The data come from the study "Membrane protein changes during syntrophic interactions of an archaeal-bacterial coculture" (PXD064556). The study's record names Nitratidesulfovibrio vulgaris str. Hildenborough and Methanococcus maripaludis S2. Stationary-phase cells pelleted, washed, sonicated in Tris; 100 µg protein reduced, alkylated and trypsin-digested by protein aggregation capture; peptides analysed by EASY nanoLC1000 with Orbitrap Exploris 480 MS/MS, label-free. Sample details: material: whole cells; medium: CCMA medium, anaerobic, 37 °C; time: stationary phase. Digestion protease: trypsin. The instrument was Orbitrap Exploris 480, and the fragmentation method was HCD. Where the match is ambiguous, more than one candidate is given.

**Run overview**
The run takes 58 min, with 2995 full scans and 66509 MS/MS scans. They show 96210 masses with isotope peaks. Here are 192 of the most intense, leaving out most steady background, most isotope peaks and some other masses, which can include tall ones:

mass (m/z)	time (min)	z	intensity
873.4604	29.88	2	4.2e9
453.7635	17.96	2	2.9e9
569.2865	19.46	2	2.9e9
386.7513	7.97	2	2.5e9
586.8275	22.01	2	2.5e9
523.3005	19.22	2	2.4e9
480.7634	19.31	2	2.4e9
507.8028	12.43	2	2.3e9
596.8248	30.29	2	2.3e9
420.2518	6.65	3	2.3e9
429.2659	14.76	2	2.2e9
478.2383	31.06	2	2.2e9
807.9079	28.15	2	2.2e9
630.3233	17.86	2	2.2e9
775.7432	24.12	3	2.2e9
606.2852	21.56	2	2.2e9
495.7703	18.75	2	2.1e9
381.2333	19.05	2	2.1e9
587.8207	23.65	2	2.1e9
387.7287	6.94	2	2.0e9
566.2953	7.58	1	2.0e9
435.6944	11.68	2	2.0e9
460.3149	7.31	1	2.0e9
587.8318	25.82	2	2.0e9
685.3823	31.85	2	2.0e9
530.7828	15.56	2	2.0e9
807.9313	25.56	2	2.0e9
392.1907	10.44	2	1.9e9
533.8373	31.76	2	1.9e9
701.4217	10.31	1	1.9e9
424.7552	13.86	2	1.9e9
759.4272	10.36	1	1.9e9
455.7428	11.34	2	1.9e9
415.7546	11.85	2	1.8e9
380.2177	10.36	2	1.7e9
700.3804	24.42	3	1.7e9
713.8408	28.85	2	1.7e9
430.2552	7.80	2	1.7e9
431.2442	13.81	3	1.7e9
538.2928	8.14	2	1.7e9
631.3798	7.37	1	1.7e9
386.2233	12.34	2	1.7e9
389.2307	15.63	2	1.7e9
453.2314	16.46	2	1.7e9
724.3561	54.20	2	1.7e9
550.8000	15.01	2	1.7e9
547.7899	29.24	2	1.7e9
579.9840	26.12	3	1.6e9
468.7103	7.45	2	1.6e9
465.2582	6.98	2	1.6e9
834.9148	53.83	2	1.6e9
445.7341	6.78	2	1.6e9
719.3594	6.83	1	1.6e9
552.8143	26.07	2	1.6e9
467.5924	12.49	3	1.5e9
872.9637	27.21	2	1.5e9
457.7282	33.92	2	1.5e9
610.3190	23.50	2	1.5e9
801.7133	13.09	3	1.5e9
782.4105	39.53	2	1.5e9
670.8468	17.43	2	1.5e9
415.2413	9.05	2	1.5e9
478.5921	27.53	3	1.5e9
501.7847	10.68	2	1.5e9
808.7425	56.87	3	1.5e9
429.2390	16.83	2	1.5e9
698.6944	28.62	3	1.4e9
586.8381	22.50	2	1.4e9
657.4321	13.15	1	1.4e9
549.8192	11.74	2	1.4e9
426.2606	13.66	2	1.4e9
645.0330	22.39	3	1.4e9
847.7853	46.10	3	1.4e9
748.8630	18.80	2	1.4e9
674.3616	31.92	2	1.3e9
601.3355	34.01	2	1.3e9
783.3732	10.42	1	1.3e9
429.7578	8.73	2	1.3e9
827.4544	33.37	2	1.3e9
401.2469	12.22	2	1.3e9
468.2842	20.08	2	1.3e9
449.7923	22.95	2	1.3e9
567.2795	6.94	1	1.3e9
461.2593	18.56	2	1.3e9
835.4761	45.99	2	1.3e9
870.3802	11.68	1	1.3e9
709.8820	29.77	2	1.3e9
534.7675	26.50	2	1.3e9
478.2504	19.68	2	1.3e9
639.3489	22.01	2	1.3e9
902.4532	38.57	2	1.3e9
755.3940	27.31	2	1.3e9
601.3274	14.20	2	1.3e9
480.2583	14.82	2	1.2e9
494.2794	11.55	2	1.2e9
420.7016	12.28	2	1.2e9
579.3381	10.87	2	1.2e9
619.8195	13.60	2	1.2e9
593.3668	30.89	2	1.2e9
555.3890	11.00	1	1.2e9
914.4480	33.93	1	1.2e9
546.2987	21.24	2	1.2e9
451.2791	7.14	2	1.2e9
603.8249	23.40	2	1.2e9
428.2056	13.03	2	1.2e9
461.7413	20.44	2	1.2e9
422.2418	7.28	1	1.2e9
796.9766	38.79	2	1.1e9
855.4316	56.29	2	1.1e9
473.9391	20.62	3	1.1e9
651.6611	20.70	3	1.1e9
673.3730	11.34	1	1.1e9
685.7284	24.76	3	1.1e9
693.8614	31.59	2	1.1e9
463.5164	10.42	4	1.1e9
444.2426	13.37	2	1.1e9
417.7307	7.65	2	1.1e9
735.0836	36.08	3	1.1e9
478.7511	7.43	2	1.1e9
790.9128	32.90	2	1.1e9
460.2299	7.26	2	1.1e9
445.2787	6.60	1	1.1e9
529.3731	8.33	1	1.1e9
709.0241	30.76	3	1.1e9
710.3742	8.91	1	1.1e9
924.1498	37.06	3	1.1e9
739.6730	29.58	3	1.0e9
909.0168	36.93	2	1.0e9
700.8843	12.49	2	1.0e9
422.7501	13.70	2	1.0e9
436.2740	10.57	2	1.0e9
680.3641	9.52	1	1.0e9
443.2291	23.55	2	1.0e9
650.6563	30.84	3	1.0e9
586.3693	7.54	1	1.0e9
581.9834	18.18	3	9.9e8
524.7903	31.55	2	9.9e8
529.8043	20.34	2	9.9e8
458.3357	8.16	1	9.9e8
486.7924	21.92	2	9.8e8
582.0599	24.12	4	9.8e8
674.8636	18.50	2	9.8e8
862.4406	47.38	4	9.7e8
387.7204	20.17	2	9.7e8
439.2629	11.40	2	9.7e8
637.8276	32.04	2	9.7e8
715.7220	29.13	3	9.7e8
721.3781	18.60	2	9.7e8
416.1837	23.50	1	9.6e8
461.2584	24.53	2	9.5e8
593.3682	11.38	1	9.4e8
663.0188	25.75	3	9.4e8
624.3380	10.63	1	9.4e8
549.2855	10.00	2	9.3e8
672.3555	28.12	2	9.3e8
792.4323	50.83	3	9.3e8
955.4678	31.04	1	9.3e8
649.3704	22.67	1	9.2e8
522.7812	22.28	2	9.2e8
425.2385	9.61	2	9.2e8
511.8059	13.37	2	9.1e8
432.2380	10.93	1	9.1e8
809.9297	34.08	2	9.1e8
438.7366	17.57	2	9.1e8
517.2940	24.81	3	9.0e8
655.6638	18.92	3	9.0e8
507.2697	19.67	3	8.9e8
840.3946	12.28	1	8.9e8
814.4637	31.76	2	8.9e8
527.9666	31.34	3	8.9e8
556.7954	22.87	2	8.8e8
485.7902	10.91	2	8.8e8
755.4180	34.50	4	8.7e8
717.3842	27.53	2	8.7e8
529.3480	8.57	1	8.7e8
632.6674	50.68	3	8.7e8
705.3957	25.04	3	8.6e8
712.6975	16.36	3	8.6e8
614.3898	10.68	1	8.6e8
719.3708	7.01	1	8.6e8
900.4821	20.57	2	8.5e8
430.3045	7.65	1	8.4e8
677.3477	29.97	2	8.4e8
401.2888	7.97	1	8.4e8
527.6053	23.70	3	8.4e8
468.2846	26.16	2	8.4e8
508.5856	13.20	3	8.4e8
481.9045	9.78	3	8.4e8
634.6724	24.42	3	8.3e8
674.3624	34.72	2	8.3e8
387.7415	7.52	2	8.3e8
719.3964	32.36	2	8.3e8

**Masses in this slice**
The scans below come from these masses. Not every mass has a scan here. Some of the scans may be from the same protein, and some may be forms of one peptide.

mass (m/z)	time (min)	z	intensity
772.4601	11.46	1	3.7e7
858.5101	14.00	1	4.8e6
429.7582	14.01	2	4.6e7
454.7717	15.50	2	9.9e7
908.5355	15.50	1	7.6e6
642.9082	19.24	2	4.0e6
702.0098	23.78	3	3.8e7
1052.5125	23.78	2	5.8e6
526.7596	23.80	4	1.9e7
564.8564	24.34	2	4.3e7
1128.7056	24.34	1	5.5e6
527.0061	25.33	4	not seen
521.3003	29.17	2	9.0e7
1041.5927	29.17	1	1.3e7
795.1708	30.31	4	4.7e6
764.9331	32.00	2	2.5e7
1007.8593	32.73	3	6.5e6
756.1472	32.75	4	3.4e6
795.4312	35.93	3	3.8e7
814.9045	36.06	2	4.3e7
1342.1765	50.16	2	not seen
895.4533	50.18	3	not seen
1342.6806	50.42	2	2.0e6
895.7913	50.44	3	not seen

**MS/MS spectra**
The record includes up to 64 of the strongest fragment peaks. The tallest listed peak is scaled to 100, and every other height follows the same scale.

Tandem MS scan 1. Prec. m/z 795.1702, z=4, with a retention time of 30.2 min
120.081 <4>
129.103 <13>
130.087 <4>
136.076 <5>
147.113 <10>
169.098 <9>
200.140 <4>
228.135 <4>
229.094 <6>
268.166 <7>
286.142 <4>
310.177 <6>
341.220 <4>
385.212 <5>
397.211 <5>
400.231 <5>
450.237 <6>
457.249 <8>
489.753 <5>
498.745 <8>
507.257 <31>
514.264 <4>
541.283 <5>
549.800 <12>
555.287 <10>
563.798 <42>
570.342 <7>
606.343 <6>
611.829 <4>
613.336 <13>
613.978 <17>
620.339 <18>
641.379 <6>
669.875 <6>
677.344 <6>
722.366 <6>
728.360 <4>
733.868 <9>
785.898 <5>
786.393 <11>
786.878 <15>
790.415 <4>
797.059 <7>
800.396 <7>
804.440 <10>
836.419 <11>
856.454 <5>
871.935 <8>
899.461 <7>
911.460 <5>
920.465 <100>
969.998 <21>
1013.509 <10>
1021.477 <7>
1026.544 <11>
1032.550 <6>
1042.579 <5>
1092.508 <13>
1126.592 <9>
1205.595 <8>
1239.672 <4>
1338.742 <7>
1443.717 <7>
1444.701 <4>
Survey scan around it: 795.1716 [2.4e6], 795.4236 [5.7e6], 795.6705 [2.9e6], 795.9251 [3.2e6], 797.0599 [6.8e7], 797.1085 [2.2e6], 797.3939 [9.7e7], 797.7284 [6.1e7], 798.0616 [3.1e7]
Proposed peptides:
- RKDPSSEVNIIVPAVESGQESVKDGVFYK, 99%
Source protein: Rhodanese-like domain protein (DVU_1368, Q72CB5, Nitratidesulfovibrio vulgaris)
Identified fragments: 120.081: F immonium; 129.103: y1-H2O; 130.087: y1-NH3; 136.076: Y immonium; 147.113: y1; 169.098: internal PA; 200.140: internal NI-CO; 228.135: internal NI; 268.166: internal VPA; 310.177: y2; 341.220: internal NII; 397.211: internal PAVE; 400.231: b3; 450.237: b8++; 457.249: y3; 498.745: b9-NH3++; 507.257: b9++; 555.287: b10-NH3++; 563.798: b10++; 611.829: b11-NH3++; 613.336: y5; 613.978: y17+++; 620.339: b11++; 669.875: b12++; 722.366: y13++; 728.360: y6; 786.878: y14++; 800.396: b7; 836.419: y15++; 856.454: y7; 871.935: y16++; 899.461: b8; 911.460: y17-H2O++; 920.465: y17++; 969.998: y18++; 1013.509: b9; 1026.544: y19++; 1126.592: b10; 1239.672: b11; 1338.742: b12; 1443.717: y13
Looks chimeric with: IGDVLAEELSTDEAK/2 at m/z 795.40, with 286.142: b3; 385.212: b4; 1021.477: y9; 1092.508: y10; 1205.595: y11

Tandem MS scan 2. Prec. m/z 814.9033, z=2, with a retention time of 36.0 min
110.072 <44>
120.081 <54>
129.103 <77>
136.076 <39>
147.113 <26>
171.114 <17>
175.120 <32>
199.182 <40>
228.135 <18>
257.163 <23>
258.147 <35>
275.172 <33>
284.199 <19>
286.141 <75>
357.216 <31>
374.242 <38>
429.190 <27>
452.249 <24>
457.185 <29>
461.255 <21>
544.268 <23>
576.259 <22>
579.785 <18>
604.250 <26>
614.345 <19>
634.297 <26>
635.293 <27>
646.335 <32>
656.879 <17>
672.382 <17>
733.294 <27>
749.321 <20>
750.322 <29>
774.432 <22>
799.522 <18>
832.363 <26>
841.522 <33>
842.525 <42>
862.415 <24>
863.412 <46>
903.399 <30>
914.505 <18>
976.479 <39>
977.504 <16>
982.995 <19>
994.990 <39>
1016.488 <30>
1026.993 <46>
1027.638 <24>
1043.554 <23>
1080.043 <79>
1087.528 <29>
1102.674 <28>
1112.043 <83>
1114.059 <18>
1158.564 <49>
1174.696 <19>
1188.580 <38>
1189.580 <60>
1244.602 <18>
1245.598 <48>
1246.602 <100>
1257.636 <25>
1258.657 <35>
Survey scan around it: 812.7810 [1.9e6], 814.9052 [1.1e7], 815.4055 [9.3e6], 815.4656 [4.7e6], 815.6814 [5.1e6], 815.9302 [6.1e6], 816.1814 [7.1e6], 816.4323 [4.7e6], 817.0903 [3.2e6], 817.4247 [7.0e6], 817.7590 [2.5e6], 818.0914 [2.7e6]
Proposed peptides:
- LGDVGPDILDGDTWR, 90%
Source protein: Rhodanese-like domain protein (DVU_1368, Q72CB5, Nitratidesulfovibrio vulgaris)
Identified fragments: 171.114: b2; 175.120: y1; 258.147: a3; 286.141: b3; 634.297: y5; 749.321: y6; 862.415: y7; 977.504: b10-H2O; 1244.602: y11
Looks chimeric with: RFGVADKFIYVDQFSDISKEEIQQQLR/4 at m/z 815.68, with 646.335: b6; 672.382: y5; 774.432: b7; 914.505: y7; 1043.554: y8

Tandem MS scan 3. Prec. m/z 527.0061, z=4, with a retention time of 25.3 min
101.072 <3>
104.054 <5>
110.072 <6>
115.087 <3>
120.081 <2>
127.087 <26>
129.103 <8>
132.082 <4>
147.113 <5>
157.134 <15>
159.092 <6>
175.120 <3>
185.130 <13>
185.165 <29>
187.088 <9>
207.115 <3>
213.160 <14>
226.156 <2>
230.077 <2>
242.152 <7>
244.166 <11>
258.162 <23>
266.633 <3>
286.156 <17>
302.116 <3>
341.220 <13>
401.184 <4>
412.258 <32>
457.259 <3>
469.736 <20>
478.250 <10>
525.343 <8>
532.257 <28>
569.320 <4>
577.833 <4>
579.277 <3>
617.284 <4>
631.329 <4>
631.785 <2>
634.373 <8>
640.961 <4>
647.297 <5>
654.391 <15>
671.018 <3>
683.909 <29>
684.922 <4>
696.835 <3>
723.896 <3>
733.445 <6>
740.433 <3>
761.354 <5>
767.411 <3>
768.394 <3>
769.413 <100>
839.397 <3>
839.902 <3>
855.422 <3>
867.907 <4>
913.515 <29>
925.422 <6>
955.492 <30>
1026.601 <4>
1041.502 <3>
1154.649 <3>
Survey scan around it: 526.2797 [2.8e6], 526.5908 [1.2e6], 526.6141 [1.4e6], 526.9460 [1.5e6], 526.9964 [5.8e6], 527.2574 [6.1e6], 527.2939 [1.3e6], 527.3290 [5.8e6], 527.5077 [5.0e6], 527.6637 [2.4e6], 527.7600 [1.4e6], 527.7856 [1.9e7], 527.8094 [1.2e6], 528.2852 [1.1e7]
Proposed peptides:
- LAAN(+0.98)GGVEVHDWSHVPMER, 90%
Source protein: Rhodanese-like domain protein (DVU_1368, Q72CB5, Nitratidesulfovibrio vulgaris)
Identified fragments: 104.054: M immonium; 110.072: H immonium; 157.134: a2; 159.092: W immonium; 175.120: y1; 185.130: b2; 230.077: internal N(+0.98)GG; 266.633: y4++; 286.156: y2-H2O; 532.257: y4; 617.284: y16+++; 631.329: y5; 640.961: y17+++; 647.297: y10++; 696.835: y11++; 761.354: y12++; 768.394: y6; 839.397: y14++; 839.902: y14++ M+1; 855.422: y7; 867.907: y15++; 925.422: y16++; 1041.502: y8

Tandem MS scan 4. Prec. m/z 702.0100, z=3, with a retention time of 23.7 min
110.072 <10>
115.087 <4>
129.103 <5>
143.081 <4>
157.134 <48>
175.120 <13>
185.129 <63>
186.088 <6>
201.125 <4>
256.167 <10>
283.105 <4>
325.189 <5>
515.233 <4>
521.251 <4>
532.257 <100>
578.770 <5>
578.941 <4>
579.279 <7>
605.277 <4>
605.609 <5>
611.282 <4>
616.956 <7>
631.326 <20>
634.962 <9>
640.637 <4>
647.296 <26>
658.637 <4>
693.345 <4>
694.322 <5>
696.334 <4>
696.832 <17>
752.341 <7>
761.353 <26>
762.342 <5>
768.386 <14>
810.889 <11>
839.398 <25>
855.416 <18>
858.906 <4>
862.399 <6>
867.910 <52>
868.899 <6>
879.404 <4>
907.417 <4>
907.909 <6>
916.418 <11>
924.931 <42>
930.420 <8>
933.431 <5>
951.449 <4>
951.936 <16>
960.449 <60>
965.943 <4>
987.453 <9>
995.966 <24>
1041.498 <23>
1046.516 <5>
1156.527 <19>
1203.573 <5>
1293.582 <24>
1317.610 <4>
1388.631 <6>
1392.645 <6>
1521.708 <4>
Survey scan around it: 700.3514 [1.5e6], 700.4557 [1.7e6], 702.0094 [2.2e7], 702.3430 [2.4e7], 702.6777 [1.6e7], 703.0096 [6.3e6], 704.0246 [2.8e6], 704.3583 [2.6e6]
Compared with scan 3, the neutral mass is about 0.99 Da lighter. Recurring here: scan 3's y6, y7, y8, y10++, y11++, y12++, y14++ and y15++. Shifted by that mass, divided by the ion's charge: scan 3's y16++ to 924.931, y16+++ to 616.956, y17+++ to 640.637.
Proposed peptides:
- LAANGGVEVHDWSHVPMER, 99%
Source protein: Rhodanese-like domain protein (DVU_1368, Q72CB5, Nitratidesulfovibrio vulgaris)
Identified fragments: 110.072: H immonium; 115.087: internal AA-CO; 143.081: internal AA; 157.134: a2; 175.120: y1; 185.129: b2; 186.088: internal AN; 256.167: b3; 515.233: y4-NH3; 521.251: y8++; 532.257: y4; 578.770: y9++; 616.956: y16+++; 631.326: y5; 640.637: y17+++; 647.296: y10++; 696.334: precursor-NH3+++; 696.832: y11++; 752.341: y12-H2O++; 761.353: y12++; 768.386: y6; 810.889: y13++; 839.398: y14++; 855.416: y7; 858.906: y15-H2O++; 867.910: y15++; 916.418: y16-NH3++; 924.931: y16++; 951.449: y17-H2O++; 951.936: y17-NH3++; 960.449: y17++; 987.453: y18-NH3++; 995.966: y18++; 1041.498: y8; 1156.527: y9; 1293.582: y10; 1392.645: y11; 1521.708: y12

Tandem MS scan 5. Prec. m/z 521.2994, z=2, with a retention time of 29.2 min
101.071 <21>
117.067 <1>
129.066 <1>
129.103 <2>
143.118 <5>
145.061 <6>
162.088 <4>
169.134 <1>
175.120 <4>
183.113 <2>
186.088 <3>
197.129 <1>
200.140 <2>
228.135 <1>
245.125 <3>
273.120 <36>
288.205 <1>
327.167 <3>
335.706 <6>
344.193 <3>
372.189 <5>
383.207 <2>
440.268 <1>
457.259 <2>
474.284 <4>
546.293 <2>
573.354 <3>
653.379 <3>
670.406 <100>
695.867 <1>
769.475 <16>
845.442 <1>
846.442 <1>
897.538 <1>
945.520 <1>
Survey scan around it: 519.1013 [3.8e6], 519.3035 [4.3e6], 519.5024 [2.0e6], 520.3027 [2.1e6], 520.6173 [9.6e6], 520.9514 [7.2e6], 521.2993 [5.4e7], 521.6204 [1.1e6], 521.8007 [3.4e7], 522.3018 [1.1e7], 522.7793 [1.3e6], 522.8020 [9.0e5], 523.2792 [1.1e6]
Proposed peptides:
- SGQVPVWLR, 99%
Source protein: Rhodanese-like domain protein (DVU_1368, Q72CB5, Nitratidesulfovibrio vulgaris)
Identified fragments: 101.071: Q immonium; 117.067: a2; 145.061: b2; 169.134: internal VP-CO; 175.120: y1; 186.088: internal GQ; 197.129: internal VP; 200.140: internal QV-CO; 228.135: internal QV; 245.125: a3; 273.120: b3; 288.205: y2; 335.706: y5++; 344.193: a4; 372.189: b4; 383.207: internal PVW; 457.259: y3-NH3; 474.284: y3; 573.354: y4; 653.379: y5-NH3; 670.406: y5; 769.475: y6; 897.538: y7

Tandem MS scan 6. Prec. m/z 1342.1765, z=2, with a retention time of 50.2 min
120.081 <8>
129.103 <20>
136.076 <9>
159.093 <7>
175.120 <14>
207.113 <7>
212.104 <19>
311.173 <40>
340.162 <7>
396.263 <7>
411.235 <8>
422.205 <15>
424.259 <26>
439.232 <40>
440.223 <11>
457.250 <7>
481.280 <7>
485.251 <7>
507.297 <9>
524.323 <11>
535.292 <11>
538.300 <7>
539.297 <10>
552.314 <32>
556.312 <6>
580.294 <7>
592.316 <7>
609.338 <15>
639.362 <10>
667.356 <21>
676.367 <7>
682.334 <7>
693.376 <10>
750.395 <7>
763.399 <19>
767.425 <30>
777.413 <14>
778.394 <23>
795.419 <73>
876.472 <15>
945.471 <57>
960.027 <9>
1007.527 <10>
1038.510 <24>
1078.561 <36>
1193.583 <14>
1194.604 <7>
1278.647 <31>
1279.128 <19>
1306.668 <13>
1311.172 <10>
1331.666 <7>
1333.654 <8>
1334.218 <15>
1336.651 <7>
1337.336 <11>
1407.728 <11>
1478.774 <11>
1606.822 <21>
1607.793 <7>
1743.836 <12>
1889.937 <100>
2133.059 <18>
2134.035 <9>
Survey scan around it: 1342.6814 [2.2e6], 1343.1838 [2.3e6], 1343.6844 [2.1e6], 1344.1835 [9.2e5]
Proposed peptides: unassigned

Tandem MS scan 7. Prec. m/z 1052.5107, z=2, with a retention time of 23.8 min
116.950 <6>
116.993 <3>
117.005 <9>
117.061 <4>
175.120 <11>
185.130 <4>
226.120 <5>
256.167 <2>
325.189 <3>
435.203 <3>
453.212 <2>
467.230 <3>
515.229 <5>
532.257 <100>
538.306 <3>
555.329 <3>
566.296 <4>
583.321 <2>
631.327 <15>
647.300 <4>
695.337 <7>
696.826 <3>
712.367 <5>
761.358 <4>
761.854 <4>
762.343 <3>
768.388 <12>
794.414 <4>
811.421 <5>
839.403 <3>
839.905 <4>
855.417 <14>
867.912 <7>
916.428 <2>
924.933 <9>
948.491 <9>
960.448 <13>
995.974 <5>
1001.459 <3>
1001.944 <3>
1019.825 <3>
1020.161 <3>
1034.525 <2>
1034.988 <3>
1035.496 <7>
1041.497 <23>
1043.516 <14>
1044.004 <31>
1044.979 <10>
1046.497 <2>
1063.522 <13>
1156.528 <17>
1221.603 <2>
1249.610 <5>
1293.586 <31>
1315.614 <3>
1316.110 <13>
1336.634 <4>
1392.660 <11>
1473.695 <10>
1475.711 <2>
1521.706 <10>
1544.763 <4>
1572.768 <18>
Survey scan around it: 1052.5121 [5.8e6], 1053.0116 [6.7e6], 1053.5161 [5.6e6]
The same neutral mass as scan 4, in a different charge state and at about the same time. The peaks in common include scan 4's y11++, y12, y12++, y14++, y15++, y16++, y17++ and y18++.
Proposed peptides:
- LAANGGVEVHDWSHVPMER, 99%
Source protein: Rhodanese-like domain protein (DVU_1368, Q72CB5, Nitratidesulfovibrio vulgaris)
Identified fragments: 175.120: y1; 185.130: b2; 256.167: b3; 435.203: y3; 467.230: b6-NH3; 515.229: y4-NH3; 532.257: y4; 555.329: a7; 566.296: b7-NH3; 583.321: b7; 631.327: y5; 647.300: y10++; 695.337: b8-NH3; 696.826: y11++; 712.367: b8; 761.358: y12++; 761.854: y12++ M+1; 768.388: y6; 794.414: b9-NH3; 839.403: y14++; 839.905: y14++ M+1; 855.417: y7; 867.912: y15++; 916.428: y16-NH3++; 924.933: y16++; 948.491: b10; 960.448: y17++; 995.974: y18++; 1041.497: y8; 1043.516: precursor-H2O++; 1044.004: precursor-NH3++; 1046.497: b11-NH3; 1063.522: b11; 1156.528: y9; 1221.603: a12; 1249.610: b12; 1293.586: y10; 1336.634: b13; 1392.660: y11; 1473.695: b14; 1521.706: y12; 1544.763: a15; 1572.768: b15

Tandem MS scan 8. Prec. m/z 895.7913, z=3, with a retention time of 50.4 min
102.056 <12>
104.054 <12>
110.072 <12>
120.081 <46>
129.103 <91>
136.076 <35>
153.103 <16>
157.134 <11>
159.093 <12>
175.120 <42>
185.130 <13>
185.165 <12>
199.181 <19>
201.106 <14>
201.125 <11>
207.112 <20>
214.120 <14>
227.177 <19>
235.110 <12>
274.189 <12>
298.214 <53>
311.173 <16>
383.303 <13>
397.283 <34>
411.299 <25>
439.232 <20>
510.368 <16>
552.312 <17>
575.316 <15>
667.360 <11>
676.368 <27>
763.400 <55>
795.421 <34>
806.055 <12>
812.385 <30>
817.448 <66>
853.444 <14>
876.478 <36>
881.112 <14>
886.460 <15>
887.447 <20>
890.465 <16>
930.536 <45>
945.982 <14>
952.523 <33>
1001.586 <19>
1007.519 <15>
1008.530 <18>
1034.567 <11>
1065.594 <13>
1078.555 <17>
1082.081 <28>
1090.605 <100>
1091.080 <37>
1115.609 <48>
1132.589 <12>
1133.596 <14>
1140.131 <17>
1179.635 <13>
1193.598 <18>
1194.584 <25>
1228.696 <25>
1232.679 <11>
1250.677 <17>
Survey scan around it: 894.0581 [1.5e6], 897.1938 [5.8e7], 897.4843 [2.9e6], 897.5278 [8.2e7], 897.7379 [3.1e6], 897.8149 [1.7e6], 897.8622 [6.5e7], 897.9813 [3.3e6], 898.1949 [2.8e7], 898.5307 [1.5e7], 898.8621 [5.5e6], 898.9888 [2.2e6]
Proposed peptides:
- GAPNVIGWPGEGAATLDAMLSTTAEVR picked at isotope +1, 90%
Source protein: Rhodanese-like domain protein (DVU_1368, Q72CB5, Nitratidesulfovibrio vulgaris)
Identified fragments: 102.056: E immonium; 104.054: M immonium; 159.093: W immonium; 175.120: y1; 274.189: y2; 311.173: internal PNV; 439.232: b5; 552.312: b6; 575.316: y5; 667.360: internal PNVIGW; 676.368: y6; 763.400: y7; 795.421: b8; 876.478: y8; 1007.519: y9; 1008.530: y9 M+1; 1078.555: y10; 1193.598: y11

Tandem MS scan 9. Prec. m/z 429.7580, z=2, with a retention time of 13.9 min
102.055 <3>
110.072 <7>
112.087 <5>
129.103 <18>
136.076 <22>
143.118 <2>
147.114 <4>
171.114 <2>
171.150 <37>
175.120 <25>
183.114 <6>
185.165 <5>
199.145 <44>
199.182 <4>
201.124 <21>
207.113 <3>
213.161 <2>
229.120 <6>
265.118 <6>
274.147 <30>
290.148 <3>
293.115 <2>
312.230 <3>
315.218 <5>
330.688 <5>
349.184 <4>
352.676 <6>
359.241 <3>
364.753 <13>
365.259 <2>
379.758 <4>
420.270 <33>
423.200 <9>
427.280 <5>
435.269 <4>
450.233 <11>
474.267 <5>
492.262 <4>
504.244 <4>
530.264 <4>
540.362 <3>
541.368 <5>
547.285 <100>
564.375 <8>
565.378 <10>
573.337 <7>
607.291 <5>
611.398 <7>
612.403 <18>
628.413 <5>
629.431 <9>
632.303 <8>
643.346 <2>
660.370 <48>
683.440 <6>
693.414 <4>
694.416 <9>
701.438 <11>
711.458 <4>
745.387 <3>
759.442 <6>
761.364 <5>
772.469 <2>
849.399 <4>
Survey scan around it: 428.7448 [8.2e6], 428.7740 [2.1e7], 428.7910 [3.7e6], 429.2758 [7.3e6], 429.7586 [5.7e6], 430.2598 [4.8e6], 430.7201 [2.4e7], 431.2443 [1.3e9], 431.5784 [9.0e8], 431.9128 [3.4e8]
Proposed peptides:
- VVLPTSSR, 99%
Source protein: Rhodanese-like domain protein (DVU_1368, Q72CB5, Nitratidesulfovibrio vulgaris)
Identified fragments: 112.087: R-NH3 immonium; 171.150: a2; 175.120: y1; 185.165: internal VL-CO; 199.145: b2; 213.161: internal VL; 274.147: y5++; 312.230: b3; 330.688: y6++; 349.184: y3; 450.233: y4; 530.264: y5-NH3; 547.285: y5; 643.346: y6-NH3; 660.370: y6; 759.442: y7

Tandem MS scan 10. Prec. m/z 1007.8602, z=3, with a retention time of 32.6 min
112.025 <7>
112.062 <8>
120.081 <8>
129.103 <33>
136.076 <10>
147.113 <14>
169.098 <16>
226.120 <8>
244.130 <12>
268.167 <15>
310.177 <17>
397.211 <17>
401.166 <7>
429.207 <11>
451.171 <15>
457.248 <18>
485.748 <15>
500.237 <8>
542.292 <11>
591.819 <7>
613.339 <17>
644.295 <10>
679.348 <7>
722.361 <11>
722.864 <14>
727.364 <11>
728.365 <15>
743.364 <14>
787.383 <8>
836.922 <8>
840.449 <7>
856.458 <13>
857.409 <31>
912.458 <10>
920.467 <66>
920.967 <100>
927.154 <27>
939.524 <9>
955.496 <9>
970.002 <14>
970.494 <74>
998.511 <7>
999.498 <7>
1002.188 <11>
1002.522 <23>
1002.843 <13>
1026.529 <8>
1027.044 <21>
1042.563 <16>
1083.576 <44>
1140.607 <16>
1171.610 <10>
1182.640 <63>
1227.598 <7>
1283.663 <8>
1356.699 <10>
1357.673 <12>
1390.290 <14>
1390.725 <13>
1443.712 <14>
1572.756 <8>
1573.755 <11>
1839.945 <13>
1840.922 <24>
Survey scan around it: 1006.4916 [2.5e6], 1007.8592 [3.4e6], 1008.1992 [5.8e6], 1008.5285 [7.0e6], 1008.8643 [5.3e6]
Against scan 1, the neutral mass is about 156.09 Da lighter. The peaks in common include scan 1's y5, y6, y7, y13, y13++, y17++, y18++ and y19++. Moved by the same mass, divided by the ion's charge: scan 1's b7 to 644.295 (b6 here), b8 to 743.364 (b7 here), b9 to 857.409 (b8 here), b9++ to 429.207 (b8++ here), b10 to 970.494 (b9 here).
Proposed peptides:
- KDPSSEVNIIVPAVESGQESVKDGVFYK, 99%
Source protein: Rhodanese-like domain protein (DVU_1368, Q72CB5, Nitratidesulfovibrio vulgaris)
Identified fragments: 120.081: F immonium; 129.103: y1-H2O; 136.076: Y immonium; 147.113: y1; 169.098: internal PA; 226.120: b2-H2O; 244.130: b2; 268.167: internal VPA; 310.177: y2; 397.211: internal PAVE; 401.166: internal PSSE; 429.207: b8++; 457.248: y3; 485.748: b9++; 500.237: internal PSSEV; 542.292: b10++; 591.819: b11++; 613.339: y5; 644.295: b6; 722.361: y13++; 722.864: y13++ M+1; 728.365: y6; 743.364: b7; 856.458: y7; 857.409: b8; 920.467: y17++; 920.967: y17++ M+1; 970.002: y18++; 970.494: b9; 1002.188: precursor-NH3+++; 1002.522: precursor-NH3+++ M+1; 1026.529: y19++; 1042.563: y9; 1083.576: b10; 1171.610: y10; 1182.640: b11; 1356.699: y12; 1443.712: y13; 1572.756: y14; 1573.755: y14 M+1; 1839.945: y17

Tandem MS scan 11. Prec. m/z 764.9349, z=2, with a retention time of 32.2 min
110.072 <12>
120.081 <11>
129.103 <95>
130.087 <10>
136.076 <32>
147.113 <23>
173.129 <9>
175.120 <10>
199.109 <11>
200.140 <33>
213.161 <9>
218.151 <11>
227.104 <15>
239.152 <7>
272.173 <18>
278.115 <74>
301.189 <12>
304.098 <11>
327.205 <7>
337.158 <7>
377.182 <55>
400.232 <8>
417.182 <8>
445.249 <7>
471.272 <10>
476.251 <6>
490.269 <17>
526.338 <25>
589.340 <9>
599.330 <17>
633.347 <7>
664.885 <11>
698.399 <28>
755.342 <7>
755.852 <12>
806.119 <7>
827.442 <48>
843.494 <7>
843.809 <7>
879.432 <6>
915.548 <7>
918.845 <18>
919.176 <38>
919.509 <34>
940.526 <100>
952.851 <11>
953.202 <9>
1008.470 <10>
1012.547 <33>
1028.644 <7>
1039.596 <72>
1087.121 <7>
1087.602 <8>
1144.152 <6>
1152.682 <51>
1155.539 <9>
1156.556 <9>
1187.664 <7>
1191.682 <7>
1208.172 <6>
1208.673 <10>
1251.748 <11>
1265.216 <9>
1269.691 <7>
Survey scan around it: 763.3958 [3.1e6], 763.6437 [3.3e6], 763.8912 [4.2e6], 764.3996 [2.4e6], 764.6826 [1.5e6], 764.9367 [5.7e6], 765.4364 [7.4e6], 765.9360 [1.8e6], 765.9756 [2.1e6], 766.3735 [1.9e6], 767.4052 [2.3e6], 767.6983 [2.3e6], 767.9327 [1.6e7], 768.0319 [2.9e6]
Proposed peptides:
- YNVLVLEVQAQPR, 99%
Source protein: Rhodanese-like domain protein (DVU_1368, Q72CB5, Nitratidesulfovibrio vulgaris)
Identified fragments: 136.076: Y immonium; 175.120: y1; 213.161: internal VL; 272.173: y2; 278.115: b2; 327.205: internal NVL; 377.182: b3; 400.232: y3; 471.272: y4; 490.269: b4; 589.340: b5; 599.330: y5; 698.399: y6; 827.442: y7; 940.526: y8; 1039.596: y9; 1152.682: y10; 1251.748: y11

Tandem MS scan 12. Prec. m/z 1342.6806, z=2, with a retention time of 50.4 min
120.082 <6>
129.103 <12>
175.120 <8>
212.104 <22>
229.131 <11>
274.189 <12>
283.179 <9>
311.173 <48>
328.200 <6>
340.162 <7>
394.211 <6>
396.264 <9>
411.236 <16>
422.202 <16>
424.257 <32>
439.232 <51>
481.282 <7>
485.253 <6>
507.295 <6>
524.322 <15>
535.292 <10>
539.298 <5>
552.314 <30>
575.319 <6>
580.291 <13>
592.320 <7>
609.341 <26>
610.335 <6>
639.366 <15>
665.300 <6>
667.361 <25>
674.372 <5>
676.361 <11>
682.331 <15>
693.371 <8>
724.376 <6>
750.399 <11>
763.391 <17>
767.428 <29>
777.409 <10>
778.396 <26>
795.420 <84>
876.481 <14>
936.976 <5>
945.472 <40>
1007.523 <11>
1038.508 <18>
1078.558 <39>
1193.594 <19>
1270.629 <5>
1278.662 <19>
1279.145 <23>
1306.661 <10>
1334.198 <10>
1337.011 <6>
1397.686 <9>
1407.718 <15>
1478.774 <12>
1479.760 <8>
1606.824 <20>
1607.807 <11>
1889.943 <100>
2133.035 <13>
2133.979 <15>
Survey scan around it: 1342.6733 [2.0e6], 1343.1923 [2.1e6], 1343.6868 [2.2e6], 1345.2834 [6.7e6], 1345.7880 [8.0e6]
Proposed peptides:
- GAPNVIGWPGEGAATLDAMLSTTAEVR, 99%
Source protein: Rhodanese-like domain protein (DVU_1368, Q72CB5, Nitratidesulfovibrio vulgaris)
Identified fragments: 175.120: y1; 212.104: internal PN; 274.189: y2; 311.173: internal PNV; 340.162: b4; 411.236: a5; 422.202: b5-NH3; 424.257: internal PNVI; 439.232: b5; 481.282: internal PNVIG; 524.322: a6; 535.292: b6-NH3; 552.314: b6; 575.319: y5; 592.320: b7-NH3; 609.341: b7; 667.361: internal PNVIGW; 676.361: y6; 763.391: y7; 767.428: a8; 777.409: b8-H2O; 778.396: b8-NH3; 795.420: b8; 876.481: y8; 945.472: y19++; 1007.523: y9; 1038.508: y20++; 1078.558: y10; 1193.594: y11; 1278.662: y25++; 1306.661: y12; 1407.718: y13; 1478.774: y14; 1606.824: y16; 1889.943: y19; 2133.035: y21

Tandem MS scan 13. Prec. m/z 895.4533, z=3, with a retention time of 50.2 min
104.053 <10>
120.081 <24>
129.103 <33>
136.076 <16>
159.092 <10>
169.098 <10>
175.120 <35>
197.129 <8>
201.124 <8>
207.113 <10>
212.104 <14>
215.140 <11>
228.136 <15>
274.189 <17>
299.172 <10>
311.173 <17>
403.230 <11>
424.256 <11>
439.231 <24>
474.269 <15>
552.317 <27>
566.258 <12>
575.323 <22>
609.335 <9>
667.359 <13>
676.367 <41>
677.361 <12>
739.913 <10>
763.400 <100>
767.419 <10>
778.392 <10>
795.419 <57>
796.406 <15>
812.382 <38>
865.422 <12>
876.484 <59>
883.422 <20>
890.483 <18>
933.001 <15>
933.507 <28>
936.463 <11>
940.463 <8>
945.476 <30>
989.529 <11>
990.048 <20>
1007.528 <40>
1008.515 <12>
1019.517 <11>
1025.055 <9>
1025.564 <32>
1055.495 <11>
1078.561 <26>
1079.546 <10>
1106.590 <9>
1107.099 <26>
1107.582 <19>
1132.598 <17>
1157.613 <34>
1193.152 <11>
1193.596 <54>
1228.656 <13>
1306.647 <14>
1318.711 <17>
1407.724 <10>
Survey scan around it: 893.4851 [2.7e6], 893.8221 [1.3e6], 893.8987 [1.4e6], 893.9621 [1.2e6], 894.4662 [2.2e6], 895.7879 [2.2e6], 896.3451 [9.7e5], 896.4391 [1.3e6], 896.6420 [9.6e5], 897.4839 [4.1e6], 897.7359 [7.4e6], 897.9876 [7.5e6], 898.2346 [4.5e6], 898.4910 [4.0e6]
The same neutral mass as scan 12, in a different charge state and at about the same time. Recurring here: that scan's y6, y7, y8, y9, y10, y11, y13 and y19++.
Proposed peptides:
- GAPNVIGWPGEGAATLDAMLSTTAEVR, 99%
Source protein: Rhodanese-like domain protein (DVU_1368, Q72CB5, Nitratidesulfovibrio vulgaris)
Identified fragments: 104.053: M immonium; 159.092: W immonium; 169.098: internal AP; 175.120: y1; 197.129: internal TL-H2O; 201.124: internal LS; 212.104: internal PN; 215.140: internal TL; 274.189: y2; 311.173: internal PNV; 403.230: y3; 424.256: internal PNVI; 439.231: b5; 474.269: y4; 552.317: b6; 575.323: y5; 609.335: b7; 667.359: internal PNVIGW; 676.367: y6; 763.400: y7; 767.419: a8; 778.392: b8-NH3; 795.419: b8; 876.484: y8; 936.463: y19-H2O++; 945.476: y19++; 1007.528: y9; 1078.561: y10; 1193.596: y11; 1407.724: y13

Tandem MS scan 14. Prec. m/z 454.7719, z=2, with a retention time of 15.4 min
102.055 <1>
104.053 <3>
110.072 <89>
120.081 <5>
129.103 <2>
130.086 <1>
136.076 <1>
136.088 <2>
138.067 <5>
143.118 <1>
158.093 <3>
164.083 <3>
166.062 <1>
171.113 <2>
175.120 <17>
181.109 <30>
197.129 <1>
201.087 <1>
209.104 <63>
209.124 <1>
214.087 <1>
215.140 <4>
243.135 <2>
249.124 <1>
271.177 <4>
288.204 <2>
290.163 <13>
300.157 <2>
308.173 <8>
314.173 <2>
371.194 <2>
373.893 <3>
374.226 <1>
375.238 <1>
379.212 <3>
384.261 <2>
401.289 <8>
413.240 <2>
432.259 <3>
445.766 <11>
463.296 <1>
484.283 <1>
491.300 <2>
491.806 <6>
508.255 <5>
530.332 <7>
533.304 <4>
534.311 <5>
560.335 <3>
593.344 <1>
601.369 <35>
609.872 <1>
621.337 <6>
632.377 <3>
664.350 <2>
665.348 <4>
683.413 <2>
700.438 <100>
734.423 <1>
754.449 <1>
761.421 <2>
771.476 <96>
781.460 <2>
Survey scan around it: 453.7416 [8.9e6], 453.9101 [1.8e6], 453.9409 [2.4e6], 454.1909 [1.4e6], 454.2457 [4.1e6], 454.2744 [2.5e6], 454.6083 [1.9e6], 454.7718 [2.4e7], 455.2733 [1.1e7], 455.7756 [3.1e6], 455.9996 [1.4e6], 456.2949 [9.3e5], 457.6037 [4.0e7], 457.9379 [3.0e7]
Proposed peptides:
- HAVAELLR, 99%
Source protein: Rhodanese-like domain protein (DVU_1368, Q72CB5, Nitratidesulfovibrio vulgaris)
Identified fragments: 102.055: E immonium; 110.072: H immonium; 143.118: internal AV-CO; 158.093: y1-NH3; 171.113: internal AV; 175.120: y1; 181.109: a2; 201.087: internal AE; 209.104: b2; 271.177: y2-NH3; 288.204: y2; 290.163: b3-H2O; 300.157: internal VAE; 308.173: b3; 314.173: internal AEL; 371.194: internal AVAE; 379.212: b4; 384.261: y3-NH3; 401.289: y3; 413.240: internal VAEL; 445.766: precursor-H2O++; 508.255: b5; 530.332: y4; 593.344: a6; 601.369: y5; 621.337: b6; 683.413: y6-NH3; 700.438: y6; 734.423: b7; 754.449: y7-NH3; 771.476: y7
Looks chimeric with: ELMTGVTR/2 at m/z 453.74, with 243.135: b2; 375.238: y3; 432.259: y4; 533.304: y5; 664.350: y6

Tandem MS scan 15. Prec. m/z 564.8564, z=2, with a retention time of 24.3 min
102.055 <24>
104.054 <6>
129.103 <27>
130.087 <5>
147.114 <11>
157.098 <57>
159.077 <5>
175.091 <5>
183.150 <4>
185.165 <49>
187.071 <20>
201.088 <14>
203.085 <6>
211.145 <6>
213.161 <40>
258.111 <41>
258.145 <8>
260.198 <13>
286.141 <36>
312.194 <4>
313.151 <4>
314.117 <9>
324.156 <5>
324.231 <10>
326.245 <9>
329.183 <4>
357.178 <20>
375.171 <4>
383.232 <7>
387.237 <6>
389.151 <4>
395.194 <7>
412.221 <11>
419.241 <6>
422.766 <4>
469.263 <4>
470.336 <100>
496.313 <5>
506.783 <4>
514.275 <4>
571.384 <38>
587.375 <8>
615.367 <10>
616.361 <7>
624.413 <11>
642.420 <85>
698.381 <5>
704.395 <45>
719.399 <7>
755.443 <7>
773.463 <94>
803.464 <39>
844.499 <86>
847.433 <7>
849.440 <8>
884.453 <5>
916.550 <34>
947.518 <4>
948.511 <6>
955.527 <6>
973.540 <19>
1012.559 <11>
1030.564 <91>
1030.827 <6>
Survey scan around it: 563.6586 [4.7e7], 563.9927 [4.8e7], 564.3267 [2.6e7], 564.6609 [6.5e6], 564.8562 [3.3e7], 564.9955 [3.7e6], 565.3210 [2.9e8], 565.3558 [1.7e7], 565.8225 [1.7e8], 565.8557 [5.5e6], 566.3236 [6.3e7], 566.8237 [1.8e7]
Proposed peptides:
- VIIVGSSLAAAK, 90%
Source protein: Rhodanese-like domain protein (DVU_1368, Q72CB5, Nitratidesulfovibrio vulgaris)
Identified fragments: 129.103: y1-H2O; 130.087: y1-NH3; 147.114: y1; 185.165: a2; 213.161: b2; 326.245: b3; 704.395: y8; 803.464: y9; 916.550: y10
Looks chimeric with: VGEAMATPLIK/2 at m/z 565.32, with 157.098: b2; 260.198: y2; 286.141: b3; 357.178: b4; 470.336: y4; 571.384: y5; 642.420: y6; 773.463: y7; 844.499: y8; 973.540: y9; 1030.564: y10

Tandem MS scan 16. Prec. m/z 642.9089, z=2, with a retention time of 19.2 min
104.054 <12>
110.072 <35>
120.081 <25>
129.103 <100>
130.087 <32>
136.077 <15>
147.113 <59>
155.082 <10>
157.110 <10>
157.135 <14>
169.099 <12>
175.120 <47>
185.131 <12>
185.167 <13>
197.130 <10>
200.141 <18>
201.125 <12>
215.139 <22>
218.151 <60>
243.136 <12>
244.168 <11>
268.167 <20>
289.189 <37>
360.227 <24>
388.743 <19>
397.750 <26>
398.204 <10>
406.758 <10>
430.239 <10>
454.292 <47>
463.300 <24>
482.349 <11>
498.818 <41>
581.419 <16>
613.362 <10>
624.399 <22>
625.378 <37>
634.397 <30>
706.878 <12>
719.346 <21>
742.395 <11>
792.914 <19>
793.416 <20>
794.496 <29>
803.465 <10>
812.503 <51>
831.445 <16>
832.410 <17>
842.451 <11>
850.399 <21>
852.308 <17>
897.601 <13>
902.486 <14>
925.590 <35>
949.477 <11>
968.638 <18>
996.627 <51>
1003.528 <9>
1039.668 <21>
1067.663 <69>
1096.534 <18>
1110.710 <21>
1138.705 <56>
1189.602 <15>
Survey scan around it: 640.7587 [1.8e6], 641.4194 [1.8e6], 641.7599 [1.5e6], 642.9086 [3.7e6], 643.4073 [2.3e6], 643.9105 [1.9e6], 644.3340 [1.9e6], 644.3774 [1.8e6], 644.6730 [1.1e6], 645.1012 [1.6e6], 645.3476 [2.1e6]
Against scan 15, the neutral mass is about 156.11 Da heavier. The peaks in common include scan 15's y1 and y9. Moved by the same mass: that scan's b3 to 482.349 (b4 here).
Proposed peptides:
- RVIIVGSSLAAAK, 99%
Source protein: Rhodanese-like domain protein (DVU_1368, Q72CB5, Nitratidesulfovibrio vulgaris)
Identified fragments: 129.103: y1-H2O; 130.087: y1-NH3; 147.113: y1; 157.135: internal LA-CO; 185.131: internal LA; 200.141: y2-H2O; 201.125: y2-NH3; 218.151: y2; 289.189: y3; 360.227: y4; 397.750: b8-H2O++; 406.758: b8++; 454.292: b9-H2O++; 463.300: b9++; 482.349: b4; 498.818: b10++; 581.419: b5; 634.397: precursor-NH3++; 794.496: b8-H2O; 803.465: y9; 812.503: b8; 925.590: b9; 968.638: a10; 996.627: b10; 1039.668: a11; 1067.663: b11; 1110.710: y12-H2O; 1138.705: b12

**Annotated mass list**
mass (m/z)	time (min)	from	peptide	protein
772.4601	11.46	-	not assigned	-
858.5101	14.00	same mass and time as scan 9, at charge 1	VVLPTSSR	Rhodanese-like domain protein (Q72CB5)
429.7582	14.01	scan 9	VVLPTSSR	Rhodanese-like domain protein (Q72CB5)
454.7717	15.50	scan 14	HAVAELLR	Rhodanese-like domain protein (Q72CB5)
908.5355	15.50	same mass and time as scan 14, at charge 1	HAVAELLR	Rhodanese-like domain protein (Q72CB5)
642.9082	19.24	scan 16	RVIIVGSSLAAAK	Rhodanese-like domain protein (Q72CB5)
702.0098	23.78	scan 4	LAANGGVEVHDWSHVPMER	Rhodanese-like domain protein (Q72CB5)
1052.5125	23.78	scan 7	LAANGGVEVHDWSHVPMER	Rhodanese-like domain protein (Q72CB5)
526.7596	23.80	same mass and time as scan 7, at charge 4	LAANGGVEVHDWSHVPMER	Rhodanese-like domain protein (Q72CB5)
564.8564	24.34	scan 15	VIIVGSSLAAAK	Rhodanese-like domain protein (Q72CB5)
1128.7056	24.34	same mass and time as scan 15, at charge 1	VIIVGSSLAAAK	Rhodanese-like domain protein (Q72CB5)
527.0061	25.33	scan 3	LAAN(+0.98)GGVEVHDWSHVPMER	Rhodanese-like domain protein (Q72CB5)
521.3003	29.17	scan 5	SGQVPVWLR	Rhodanese-like domain protein (Q72CB5)
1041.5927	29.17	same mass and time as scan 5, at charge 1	SGQVPVWLR	Rhodanese-like domain protein (Q72CB5)
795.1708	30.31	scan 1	RKDPSSEVNIIVPAVESGQESVKDGVFYK	Rhodanese-like domain protein (Q72CB5)
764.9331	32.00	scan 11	YNVLVLEVQAQPR	Rhodanese-like domain protein (Q72CB5)
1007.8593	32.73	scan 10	KDPSSEVNIIVPAVESGQESVKDGVFYK	Rhodanese-like domain protein (Q72CB5)
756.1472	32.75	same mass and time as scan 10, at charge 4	KDPSSEVNIIVPAVESGQESVKDGVFYK	Rhodanese-like domain protein (Q72CB5)
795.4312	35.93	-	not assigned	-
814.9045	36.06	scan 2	LGDVGPDILDGDTWR	Rhodanese-like domain protein (Q72CB5)
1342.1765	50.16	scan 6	not assigned	-
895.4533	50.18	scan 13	GAPNVIGWPGEGAATLDAMLSTTAEVR	Rhodanese-like domain protein (Q72CB5)
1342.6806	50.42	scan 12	GAPNVIGWPGEGAATLDAMLSTTAEVR	Rhodanese-like domain protein (Q72CB5)
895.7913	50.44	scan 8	GAPNVIGWPGEGAATLDAMLSTTAEVR picked at isotope +1	Rhodanese-like domain protein (Q72CB5)

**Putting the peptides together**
- Scans 1, 2, 3, 4, 5, 7, 8, 9, 10, 11, 12, 13, 14, 15 and 16: 11 peptides of Rhodanese-like domain protein (DVU_1368, Q72CB5, Nitratidesulfovibrio vulgaris). These scans cover residues 3-15, 22-50, 56-63, 83-90, 97-109, 116-142, 162-185 and 190-208 of its 540 residues.